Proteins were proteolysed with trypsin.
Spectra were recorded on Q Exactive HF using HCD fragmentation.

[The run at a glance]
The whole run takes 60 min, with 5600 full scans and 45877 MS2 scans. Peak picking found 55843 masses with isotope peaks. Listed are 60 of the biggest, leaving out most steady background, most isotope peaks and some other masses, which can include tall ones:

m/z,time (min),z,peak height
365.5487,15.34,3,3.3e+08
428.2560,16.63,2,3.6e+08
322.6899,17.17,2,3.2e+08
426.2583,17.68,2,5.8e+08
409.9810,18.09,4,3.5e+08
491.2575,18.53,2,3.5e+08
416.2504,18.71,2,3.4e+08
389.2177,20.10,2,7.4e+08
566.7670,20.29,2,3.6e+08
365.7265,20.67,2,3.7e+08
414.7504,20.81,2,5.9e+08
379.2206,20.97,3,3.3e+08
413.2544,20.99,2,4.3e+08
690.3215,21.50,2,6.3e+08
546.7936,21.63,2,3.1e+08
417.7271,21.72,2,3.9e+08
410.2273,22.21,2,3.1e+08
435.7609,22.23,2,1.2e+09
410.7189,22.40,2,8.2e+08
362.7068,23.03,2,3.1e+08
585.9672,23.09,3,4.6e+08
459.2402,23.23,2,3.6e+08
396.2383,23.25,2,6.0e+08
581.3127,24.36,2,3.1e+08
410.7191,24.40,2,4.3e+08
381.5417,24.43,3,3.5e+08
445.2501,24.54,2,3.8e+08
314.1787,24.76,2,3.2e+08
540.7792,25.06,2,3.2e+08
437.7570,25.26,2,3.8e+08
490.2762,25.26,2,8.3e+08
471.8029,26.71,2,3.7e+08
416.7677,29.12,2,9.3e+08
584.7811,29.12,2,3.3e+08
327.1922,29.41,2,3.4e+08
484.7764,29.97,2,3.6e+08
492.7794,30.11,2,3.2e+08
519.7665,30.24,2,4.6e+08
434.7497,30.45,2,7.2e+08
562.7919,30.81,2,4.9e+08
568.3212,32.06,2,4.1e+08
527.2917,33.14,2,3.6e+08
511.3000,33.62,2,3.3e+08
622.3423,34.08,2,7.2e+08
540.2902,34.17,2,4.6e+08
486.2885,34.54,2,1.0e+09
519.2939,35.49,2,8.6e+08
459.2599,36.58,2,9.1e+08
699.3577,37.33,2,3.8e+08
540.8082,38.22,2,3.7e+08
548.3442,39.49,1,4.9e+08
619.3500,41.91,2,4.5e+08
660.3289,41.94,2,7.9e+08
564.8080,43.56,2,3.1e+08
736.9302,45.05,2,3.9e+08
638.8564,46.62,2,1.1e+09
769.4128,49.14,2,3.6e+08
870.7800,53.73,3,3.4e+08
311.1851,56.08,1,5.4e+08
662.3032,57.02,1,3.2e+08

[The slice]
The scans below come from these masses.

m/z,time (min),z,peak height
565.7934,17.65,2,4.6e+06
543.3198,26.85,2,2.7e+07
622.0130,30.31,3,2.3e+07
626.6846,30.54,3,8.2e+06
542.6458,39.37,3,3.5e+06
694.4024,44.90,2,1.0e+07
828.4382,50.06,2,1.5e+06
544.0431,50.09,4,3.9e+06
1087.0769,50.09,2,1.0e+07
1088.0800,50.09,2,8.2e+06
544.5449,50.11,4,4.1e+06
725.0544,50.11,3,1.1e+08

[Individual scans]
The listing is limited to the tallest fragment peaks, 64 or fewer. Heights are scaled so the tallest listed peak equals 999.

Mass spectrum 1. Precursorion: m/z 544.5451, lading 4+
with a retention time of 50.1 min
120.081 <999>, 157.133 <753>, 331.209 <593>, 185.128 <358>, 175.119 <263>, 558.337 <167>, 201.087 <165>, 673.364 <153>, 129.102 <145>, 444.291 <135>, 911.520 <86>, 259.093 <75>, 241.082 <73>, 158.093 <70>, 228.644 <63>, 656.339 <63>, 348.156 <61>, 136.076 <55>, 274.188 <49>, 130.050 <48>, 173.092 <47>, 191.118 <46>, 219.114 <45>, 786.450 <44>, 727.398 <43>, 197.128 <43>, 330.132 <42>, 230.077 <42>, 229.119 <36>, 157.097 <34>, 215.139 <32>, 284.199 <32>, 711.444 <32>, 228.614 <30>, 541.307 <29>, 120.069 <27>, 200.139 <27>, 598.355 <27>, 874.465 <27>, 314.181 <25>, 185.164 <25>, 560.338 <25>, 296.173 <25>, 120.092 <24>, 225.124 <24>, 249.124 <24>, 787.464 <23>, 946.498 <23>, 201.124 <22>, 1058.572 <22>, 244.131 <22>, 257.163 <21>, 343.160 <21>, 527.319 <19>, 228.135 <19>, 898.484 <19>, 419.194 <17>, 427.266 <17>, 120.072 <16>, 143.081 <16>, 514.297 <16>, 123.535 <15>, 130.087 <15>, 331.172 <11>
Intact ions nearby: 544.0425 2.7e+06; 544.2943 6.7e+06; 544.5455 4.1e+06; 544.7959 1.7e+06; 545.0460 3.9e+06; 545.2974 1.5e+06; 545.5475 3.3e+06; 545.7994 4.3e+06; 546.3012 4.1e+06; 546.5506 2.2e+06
Top candidate: ALVDKLAAEFAEELDNLGVR at M+2
Probability: 80%
Next best: AIVDKLAAEFAEELDNLGVR at M+2, probability 15%
Mass alone cannot separate the I and L versions.
Explained peaks under the best match: y1 175.12 | y2 274.19 | y3 331.21 | y4 444.29 | y5 558.34 | y6 673.36 | y7 786.45 | b2 185.13 | b3 284.20 | b5 527.32 | b7 711.44 | b9 911.52 | y1-NH3 158.09 | y2-NH3 257.16 | y3-NH3 314.18 | y4-NH3 427.27 | y5-NH3 541.31 | y6-NH3 656.34 | a2 157.13 | GV-CO internal 129.10 | AA internal 143.08 | GV internal 157.10 | AE-CO internal 173.09 | FA-CO internal 191.12 | NL-CO internal 200.14 | AE internal 201.09 | LD-CO internal 201.12 | FA internal 219.11 | NL internal 228.14 | LD internal 229.12 | DN internal 230.08 | EE-H2O internal 241.08 | DK internal 244.13 | EE internal 259.09 | AEE internal 330.13 | LDN internal 343.16 | AEF internal 348.16 | AAEF internal 419.19 | immonium F 120.08

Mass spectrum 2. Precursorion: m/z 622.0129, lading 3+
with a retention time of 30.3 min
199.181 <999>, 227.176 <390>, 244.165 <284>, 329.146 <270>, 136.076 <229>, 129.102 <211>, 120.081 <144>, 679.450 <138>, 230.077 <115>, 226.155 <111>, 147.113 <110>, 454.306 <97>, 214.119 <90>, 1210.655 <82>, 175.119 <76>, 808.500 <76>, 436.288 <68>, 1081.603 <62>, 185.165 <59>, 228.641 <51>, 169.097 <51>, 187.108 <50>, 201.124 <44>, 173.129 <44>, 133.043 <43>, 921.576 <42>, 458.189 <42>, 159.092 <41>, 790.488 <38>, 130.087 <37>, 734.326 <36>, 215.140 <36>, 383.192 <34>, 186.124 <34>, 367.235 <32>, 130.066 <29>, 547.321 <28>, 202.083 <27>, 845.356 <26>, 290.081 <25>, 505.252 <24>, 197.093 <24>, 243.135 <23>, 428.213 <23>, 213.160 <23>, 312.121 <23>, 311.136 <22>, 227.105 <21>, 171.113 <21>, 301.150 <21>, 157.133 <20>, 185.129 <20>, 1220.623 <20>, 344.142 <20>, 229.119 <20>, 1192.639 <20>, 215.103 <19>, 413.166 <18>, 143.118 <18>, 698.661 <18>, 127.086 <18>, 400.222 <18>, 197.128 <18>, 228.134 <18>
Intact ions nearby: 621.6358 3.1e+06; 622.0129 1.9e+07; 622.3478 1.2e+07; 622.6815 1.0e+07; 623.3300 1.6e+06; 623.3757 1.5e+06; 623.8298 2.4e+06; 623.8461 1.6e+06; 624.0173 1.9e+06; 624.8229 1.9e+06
Top candidate: LIVNDVEC(cam)IEPKPLPK
Probability: 99%
Explained peaks: y1 147.11 | y2 244.17 | y4 454.31 | y6 679.45 | y7 808.50 | y8 921.58 | y9 1081.60 | y10 1210.66 | b2 227.18 | y1-H2O 129.10 | y1-NH3 130.09 | y2-H2O 226.16 | y4-H2O 436.29 | y7-H2O 790.49 | y10-H2O 1192.64 | a2 199.18 | IV-CO internal 185.17 | VN-CO internal 186.12 | DV-CO internal 187.11 | VE-CO internal 201.12 | ND-CO internal 202.08 | IV internal 213.16 | VN internal 214.12 | DV internal 215.10 | IE-CO internal 215.14 | VE internal 229.12 | ND internal 230.08 | IE internal 243.14 | EC(cam) internal 290.08 | VND internal 329.15 | DVE internal 344.14 | VNDV internal 428.21 | NDVE internal 458.19 | immonium C(cam) 133.04

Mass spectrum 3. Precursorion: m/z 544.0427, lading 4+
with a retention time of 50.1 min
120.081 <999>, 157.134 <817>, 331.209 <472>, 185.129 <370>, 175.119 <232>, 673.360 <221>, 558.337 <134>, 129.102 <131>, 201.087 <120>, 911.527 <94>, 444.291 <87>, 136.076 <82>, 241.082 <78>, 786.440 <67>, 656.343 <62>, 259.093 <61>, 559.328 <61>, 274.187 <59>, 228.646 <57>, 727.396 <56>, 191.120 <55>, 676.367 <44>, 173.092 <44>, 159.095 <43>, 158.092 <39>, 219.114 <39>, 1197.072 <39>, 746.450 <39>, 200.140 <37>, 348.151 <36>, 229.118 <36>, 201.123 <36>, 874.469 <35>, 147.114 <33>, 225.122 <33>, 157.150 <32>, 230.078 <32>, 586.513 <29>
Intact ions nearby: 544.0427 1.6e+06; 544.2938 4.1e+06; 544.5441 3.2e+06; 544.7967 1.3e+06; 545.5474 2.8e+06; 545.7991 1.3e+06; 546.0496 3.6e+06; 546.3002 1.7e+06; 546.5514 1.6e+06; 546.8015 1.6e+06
Top candidate: ALVDKLAAEFAEELDNLGVR
Probability: 60%
Next best: AIVDKLAAEFAEELDNLGVR, probability 30%
Mass alone cannot separate the I and L versions.
Explained peaks under the best match: y1 175.12 | y2 274.19 | y3 331.21 | y4 444.29 | y5 558.34 | y6 673.36 | y7 786.44 | b2 185.13 | b9 911.53 | y1-NH3 158.09 | y6-NH3 656.34 | a2 157.13 | AE-CO internal 173.09 | FA-CO internal 191.12 | AE internal 201.09 | LD-CO internal 201.12 | FA internal 219.11 | LD internal 229.12 | DN internal 230.08 | EE-H2O internal 241.08 | EE internal 259.09 | immonium F 120.08

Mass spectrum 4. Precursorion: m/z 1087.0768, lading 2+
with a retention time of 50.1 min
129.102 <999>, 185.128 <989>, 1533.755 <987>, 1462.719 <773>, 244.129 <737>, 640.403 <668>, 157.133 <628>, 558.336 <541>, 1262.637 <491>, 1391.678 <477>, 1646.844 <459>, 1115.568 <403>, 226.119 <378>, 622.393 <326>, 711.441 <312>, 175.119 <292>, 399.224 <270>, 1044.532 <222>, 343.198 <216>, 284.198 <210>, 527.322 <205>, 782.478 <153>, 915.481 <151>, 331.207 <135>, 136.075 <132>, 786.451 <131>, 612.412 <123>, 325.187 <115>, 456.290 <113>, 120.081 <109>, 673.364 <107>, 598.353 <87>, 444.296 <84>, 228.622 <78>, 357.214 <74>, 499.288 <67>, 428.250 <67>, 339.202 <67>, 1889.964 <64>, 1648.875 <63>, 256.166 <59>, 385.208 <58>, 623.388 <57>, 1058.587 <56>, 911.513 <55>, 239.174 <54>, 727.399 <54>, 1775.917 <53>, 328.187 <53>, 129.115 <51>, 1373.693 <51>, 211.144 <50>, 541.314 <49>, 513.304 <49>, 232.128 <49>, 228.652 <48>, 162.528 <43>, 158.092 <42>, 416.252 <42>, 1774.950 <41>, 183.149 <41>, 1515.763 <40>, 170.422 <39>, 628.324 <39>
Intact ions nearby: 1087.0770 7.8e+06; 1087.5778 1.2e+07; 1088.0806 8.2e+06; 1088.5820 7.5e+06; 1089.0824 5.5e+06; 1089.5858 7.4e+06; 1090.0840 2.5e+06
Top candidate: ALVDKLAAEFAEELDNLGVR
Probability: 65%
Next best: AIVDKLAAEFAEELDNLGVR, probability 30%
Mass alone cannot separate the I and L versions.
Explained peaks under the best match: y1 175.12 | y3 331.21 | y4 444.30 | y5 558.34 | y6 673.36 | y7 786.45 | y8 915.48 | y9 1044.53 | y10 1115.57 | y11 1262.64 | y12 1391.68 | y13 1462.72 | y14 1533.76 | y15 1646.84 | y16 1774.95 | y17 1889.96 | b2 185.13 | b3 284.20 | b4 399.22 | b5 527.32 | b6 640.40 | b7 711.44 | b8 782.48 | b9 911.51 | b10 1058.59 | y1-NH3 158.09 | y5-NH3 541.31 | b6-H2O 622.39 | a2 157.13 | a6 612.41 | DK internal 244.13 | LAA internal 256.17 | LVD internal 328.19 | VDK internal 343.20 | DKL internal 357.21 | LAAE internal 385.21 | DKLA internal 428.25 | immonium F 120.08 | immonium R 129.12

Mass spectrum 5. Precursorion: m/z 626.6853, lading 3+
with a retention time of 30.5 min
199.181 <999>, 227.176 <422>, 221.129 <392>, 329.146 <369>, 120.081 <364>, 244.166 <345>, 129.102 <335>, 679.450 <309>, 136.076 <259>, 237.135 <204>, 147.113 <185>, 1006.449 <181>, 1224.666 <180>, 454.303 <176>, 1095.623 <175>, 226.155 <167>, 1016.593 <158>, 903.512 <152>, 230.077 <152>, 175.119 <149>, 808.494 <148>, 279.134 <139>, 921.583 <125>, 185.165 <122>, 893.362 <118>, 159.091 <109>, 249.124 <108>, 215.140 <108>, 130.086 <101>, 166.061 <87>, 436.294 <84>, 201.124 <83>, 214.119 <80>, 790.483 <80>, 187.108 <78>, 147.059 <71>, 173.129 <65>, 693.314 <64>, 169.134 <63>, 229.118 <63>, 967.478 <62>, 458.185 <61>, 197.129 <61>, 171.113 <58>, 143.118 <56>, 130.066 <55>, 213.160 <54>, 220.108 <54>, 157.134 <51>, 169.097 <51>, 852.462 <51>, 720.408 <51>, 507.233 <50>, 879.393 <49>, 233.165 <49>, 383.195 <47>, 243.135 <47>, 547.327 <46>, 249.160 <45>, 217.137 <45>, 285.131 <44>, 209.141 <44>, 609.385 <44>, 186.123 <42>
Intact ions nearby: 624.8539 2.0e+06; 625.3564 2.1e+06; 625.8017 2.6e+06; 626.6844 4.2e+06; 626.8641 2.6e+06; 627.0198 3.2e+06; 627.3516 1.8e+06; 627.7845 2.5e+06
Against scan 2, the neutral mass is about 14.02 Da heavier. Recurring here: that scan's b2, y1, y2, y4, y6, y7 and y8. Shifted by that mass: that scan's y9 to 1095.62, y10 to 1224.67.
Top candidate: LIVNDVEC(pam)IEPKPLPK
Probability: 90%
Explained peaks: y1 147.11 | y2 244.17 | y4 454.30 | y6 679.45 | y7 808.49 | y8 921.58 | y9 1095.62 | y10 1224.67 | b2 227.18 | y1-H2O 129.10 | y1-NH3 130.09 | y2-H2O 226.16 | y4-H2O 436.29 | y7-H2O 790.48 | a2 199.18 | VND internal 329.15 | NDVE internal 458.19

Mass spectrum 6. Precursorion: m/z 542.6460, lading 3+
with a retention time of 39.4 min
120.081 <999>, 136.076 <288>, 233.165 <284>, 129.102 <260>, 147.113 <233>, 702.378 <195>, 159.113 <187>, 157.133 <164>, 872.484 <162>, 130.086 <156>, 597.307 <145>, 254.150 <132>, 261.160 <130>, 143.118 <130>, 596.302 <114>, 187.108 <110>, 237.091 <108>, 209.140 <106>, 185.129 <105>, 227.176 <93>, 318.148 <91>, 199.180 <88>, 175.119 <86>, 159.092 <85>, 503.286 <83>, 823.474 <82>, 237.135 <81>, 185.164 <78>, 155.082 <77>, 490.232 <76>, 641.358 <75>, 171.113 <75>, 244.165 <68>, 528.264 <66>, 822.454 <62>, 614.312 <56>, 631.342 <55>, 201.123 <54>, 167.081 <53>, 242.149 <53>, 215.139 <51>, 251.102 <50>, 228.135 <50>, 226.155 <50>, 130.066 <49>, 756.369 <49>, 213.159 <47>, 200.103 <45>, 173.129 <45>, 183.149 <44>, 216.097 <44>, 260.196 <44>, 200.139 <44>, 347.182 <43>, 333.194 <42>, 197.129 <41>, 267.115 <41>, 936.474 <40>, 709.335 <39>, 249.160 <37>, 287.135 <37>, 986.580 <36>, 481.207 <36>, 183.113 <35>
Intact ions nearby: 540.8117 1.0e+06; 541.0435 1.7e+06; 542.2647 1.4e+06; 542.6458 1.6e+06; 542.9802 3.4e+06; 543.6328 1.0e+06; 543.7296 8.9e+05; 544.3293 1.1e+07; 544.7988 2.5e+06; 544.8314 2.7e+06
Top candidate: unassigned

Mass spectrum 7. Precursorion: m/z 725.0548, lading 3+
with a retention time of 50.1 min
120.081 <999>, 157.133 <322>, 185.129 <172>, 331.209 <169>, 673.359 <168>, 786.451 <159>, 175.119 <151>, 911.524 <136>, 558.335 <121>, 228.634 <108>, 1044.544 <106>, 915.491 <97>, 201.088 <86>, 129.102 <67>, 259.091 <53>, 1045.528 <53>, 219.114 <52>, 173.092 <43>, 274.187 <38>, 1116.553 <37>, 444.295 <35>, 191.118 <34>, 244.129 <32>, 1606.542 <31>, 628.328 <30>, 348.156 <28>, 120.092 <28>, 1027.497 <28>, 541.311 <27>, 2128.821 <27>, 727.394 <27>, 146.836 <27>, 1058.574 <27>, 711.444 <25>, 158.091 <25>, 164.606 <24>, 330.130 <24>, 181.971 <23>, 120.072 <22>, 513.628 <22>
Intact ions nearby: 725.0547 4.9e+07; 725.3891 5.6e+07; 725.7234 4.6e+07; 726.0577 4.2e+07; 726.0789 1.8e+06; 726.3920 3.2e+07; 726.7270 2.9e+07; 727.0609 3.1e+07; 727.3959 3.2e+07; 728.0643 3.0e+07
Top candidate: ALVDKLAAEFAEELDNLGVR
Probability: 65%
Next best: AIVDKLAAEFAEELDNLGVR, probability 30%
Mass alone cannot separate the I and L versions.
Explained peaks under the best match: y1 175.12 | y2 274.19 | y3 331.21 | y4 444.30 | y5 558.34 | y6 673.36 | y7 786.45 | y8 915.49 | y9 1044.54 | b2 185.13 | b7 711.44 | b9 911.52 | b10 1058.57 | y1-NH3 158.09 | y5-NH3 541.31 | y9-NH3 1027.50 | a2 157.13 | AE-CO internal 173.09 | FA-CO internal 191.12 | AE internal 201.09 | FA internal 219.11 | DK internal 244.13 | EE internal 259.09 | AEE internal 330.13 | AEF internal 348.16 | immonium F 120.08

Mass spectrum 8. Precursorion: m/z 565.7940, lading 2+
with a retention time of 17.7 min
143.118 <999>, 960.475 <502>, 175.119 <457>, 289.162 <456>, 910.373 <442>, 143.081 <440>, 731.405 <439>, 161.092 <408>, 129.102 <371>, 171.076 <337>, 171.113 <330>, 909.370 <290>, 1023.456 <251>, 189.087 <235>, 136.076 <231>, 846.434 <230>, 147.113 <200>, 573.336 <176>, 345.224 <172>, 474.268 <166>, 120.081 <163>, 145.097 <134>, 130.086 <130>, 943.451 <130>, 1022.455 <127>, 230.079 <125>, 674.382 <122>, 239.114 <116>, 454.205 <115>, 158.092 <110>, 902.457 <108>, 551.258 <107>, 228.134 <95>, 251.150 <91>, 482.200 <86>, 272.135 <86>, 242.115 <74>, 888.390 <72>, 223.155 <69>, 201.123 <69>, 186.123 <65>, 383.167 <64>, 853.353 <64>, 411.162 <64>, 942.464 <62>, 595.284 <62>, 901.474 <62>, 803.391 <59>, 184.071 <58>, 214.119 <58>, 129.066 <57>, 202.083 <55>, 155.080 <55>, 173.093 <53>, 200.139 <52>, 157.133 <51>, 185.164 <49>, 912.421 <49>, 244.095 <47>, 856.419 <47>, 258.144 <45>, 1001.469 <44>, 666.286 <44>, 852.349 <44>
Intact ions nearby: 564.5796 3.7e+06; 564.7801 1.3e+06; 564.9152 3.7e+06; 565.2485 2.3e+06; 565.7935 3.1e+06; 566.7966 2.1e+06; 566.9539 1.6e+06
Top candidate: AVNDGTVEGIR
Probability: 99%
Explained peaks: y1 175.12 | y3 345.22 | y4 474.27 | y5 573.34 | y6 674.38 | y7 731.41 | y8 846.43 | y9 960.48 | b2 171.11 | y1-NH3 158.09 | y9-H2O 942.46 | y9-NH3 943.45 | a2 143.12 | GTV internal 258.14

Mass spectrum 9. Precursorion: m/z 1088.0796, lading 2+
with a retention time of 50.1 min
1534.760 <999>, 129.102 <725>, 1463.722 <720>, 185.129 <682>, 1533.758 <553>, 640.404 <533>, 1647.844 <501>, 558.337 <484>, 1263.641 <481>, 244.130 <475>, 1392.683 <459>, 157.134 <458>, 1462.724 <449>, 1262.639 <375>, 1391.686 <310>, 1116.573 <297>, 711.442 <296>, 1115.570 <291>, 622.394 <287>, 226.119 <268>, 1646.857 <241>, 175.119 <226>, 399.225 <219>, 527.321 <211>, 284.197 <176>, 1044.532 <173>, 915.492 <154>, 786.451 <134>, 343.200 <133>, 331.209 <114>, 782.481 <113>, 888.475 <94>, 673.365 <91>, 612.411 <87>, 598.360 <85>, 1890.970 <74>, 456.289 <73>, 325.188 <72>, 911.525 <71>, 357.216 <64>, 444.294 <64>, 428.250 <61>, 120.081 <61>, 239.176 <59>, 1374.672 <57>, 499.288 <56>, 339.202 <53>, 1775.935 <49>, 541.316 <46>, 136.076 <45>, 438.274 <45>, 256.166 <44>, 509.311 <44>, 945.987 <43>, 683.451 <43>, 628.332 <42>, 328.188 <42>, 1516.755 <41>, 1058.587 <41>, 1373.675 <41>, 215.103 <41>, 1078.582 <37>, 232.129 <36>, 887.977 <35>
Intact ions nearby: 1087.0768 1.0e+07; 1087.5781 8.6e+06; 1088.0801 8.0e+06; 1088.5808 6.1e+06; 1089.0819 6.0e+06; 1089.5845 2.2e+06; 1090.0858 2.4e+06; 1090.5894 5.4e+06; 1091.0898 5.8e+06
Top candidate: ALVDKLAAEFAEELDNLGVR at M+2
Probability: 80%
Next best: AIVDKLAAEFAEELDNLGVR at M+2, probability 15%
Mass alone cannot separate the I and L versions.
Explained peaks under the best match: y1 175.12 | y3 331.21 | y4 444.29 | y5 558.34 | y6 673.37 | y7 786.45 | y8 915.49 | y9 1044.53 | y10 1115.57 | y11 1262.64 | y12 1391.69 | y13 1462.72 | y14 1533.76 | y15 1646.86 | y16++ 887.98 | b2 185.13 | b3 284.20 | b4 399.23 | b5 527.32 | b6 640.40 | b7 711.44 | b8 782.48 | b9 911.53 | b10 1058.59 | y5-NH3 541.32 | y12-H2O 1373.68 | y12-NH3 1374.67 | b5-H2O 509.31 | b6-H2O 622.39 | a2 157.13 | a6 612.41 | a7 683.45 | VD internal 215.10 | DK internal 244.13 | LAA internal 256.17 | LVD internal 328.19 | VDK internal 343.20 | DKL internal 357.22 | DKLA internal 428.25 | immonium F 120.08 | y16++ iso1 888.48 | y10 iso1 1116.57 | y11 iso1 1263.64 | y12 iso1 1392.68 | y13 iso1 1463.72 | y14 iso1 1534.76

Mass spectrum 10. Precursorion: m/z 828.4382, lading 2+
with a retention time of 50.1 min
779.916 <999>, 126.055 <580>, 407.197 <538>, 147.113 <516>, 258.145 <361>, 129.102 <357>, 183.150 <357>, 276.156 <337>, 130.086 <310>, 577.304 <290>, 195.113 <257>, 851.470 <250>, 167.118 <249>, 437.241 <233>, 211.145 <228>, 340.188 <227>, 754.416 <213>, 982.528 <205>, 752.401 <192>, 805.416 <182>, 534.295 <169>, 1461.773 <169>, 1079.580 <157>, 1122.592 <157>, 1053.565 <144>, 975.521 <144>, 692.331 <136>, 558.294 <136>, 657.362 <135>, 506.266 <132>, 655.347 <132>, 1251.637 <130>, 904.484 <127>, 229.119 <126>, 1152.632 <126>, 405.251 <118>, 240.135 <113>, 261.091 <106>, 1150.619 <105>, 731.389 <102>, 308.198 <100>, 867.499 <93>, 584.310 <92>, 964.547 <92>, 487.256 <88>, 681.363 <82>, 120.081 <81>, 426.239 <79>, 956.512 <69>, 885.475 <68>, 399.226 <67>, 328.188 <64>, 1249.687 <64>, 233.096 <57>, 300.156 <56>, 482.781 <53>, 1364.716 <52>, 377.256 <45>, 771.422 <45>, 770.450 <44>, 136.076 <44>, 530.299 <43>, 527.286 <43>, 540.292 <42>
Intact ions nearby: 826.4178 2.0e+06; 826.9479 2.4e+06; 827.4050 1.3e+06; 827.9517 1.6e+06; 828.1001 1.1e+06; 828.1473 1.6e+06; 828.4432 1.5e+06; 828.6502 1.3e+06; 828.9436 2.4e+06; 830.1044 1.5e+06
Top candidate: PPPLEFAVLDAVMEK
Probability: 99%
Explained peaks: y1 147.11 | y2 276.16 | y3 407.20 | y4 506.27 | y5 577.30 | y6 692.33 | y7 805.42 | y8 904.48 | y9 975.52 | y10 1122.59 | y11 1251.64 | y12 1364.72 | y13 1461.77 | y13++ 731.39 | y14++ 779.92 | b2 195.11 | b4 405.25 | b5 534.30 | b6 681.36 | b7 752.40 | b8 851.47 | b9 964.55 | b10 1079.58 | b11 1150.62 | b12 1249.69 | y1-H2O 129.10 | y1-NH3 130.09 | y2-H2O 258.15 | a2 167.12 | a4 377.26 | PL-CO internal 183.15 | PL internal 211.15 | LD internal 229.12 | ME-CO internal 233.10 | ME internal 261.09 | LDA internal 300.16 | PPL internal 308.20 | VLD internal 328.19 | PLE internal 340.19 | AVLD internal 399.23 | PPLE internal 437.24 | PLEF internal 487.26 | PLEFA internal 558.29 | PPLEF internal 584.31 | PPLEFA internal 655.35 | PLEFAV internal 657.36 | immonium F 120.08

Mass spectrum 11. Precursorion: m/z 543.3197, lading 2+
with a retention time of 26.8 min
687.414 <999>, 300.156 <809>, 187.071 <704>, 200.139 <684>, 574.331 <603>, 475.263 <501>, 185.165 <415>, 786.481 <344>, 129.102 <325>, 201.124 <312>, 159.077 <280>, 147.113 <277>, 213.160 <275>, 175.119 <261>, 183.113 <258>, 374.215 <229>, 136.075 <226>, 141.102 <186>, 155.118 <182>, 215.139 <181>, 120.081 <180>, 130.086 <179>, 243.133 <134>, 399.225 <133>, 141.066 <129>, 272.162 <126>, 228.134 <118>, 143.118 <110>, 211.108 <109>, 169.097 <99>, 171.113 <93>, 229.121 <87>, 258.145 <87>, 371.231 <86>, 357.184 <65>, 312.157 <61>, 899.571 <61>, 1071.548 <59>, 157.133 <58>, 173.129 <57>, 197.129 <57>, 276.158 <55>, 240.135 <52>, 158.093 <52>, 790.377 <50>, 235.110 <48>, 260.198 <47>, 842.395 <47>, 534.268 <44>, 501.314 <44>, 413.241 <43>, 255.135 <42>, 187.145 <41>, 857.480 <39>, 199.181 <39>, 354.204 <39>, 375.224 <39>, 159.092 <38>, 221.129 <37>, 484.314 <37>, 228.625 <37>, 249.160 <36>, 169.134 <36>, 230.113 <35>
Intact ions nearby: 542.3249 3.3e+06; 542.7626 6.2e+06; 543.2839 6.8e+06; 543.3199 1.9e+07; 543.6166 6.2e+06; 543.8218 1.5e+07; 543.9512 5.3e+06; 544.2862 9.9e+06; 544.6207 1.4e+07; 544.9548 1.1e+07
Top candidate: GELVLVTGAAR
Probability: 99%
Explained peaks: y1 175.12 | y4 374.22 | y5 475.26 | y6 574.33 | y7 687.41 | y8 786.48 | y9 899.57 | b2 187.07 | b3 300.16 | b4 399.23 | y1-NH3 158.09 | a2 159.08 | a3 272.16 | a4 371.23 | VT-CO internal 173.13 | VT-H2O internal 183.11 | LV-CO internal 185.17 | VT internal 201.12 | LV internal 213.16 | EL-CO internal 215.14 | TGA internal 230.11 | VTG-H2O internal 240.14 | EL internal 243.13 | VTG internal 258.15

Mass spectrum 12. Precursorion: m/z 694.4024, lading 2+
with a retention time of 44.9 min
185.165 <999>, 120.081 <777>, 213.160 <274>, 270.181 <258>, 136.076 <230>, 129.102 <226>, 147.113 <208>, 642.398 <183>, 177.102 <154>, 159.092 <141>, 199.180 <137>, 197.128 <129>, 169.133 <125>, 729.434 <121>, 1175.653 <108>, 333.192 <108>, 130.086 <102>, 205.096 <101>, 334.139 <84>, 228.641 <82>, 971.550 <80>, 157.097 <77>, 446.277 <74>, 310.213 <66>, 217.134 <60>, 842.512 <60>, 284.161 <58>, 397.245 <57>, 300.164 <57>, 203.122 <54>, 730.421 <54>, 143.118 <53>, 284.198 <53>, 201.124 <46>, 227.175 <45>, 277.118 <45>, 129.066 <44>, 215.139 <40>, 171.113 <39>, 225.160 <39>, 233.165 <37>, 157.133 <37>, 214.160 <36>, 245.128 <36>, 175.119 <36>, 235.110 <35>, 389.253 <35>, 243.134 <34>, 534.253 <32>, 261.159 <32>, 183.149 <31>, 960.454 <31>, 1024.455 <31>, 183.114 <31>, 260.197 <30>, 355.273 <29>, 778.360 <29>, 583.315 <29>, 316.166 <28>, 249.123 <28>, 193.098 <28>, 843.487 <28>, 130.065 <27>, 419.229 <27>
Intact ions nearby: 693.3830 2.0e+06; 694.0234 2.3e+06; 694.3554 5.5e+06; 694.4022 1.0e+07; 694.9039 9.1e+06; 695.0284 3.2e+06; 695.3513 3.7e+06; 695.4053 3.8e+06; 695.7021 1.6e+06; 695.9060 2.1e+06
Top candidate: IVGFELSPVLWK
Probability: 99%
Explained peaks: y1 147.11 | y2 333.19 | y3 446.28 | y5 642.40 | y6 729.43 | y7 842.51 | y8 971.55 | y10 1175.65 | b2 213.16 | b3 270.18 | y1-H2O 129.10 | y1-NH3 130.09 | y2-NH3 316.17 | a2 185.17 | VG internal 157.10 | PV-CO internal 169.13 | GF-CO internal 177.10 | LS-H2O internal 183.11 | PV internal 197.13 | LS internal 201.12 | GF internal 205.10 | EL-CO internal 215.14 | EL internal 243.13 | FE-CO internal 249.12 | FE internal 277.12 | SPV internal 284.16 | PVL internal 310.21 | GFE internal 334.14 | LSPV internal 397.25 | immonium F 120.08 | immonium W 159.09

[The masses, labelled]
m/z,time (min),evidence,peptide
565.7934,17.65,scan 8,AVNDGTVEGIR
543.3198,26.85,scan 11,GELVLVTGAAR
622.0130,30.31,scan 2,LIVNDVEC(cam)IEPKPLPK
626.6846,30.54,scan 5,LIVNDVEC(pam)IEPKPLPK
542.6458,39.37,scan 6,not assigned
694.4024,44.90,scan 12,IVGFELSPVLWK
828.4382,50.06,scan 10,PPPLEFAVLDAVMEK
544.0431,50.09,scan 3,ALVDKLAAEFAEELDNLGVR (I or L uncertain)
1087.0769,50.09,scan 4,ALVDKLAAEFAEELDNLGVR (I or L uncertain)
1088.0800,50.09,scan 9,ALVDKLAAEFAEELDNLGVR at M+2 (I or L uncertain)
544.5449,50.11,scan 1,ALVDKLAAEFAEELDNLGVR at M+2 (I or L uncertain)
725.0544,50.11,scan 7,ALVDKLAAEFAEELDNLGVR (I or L uncertain)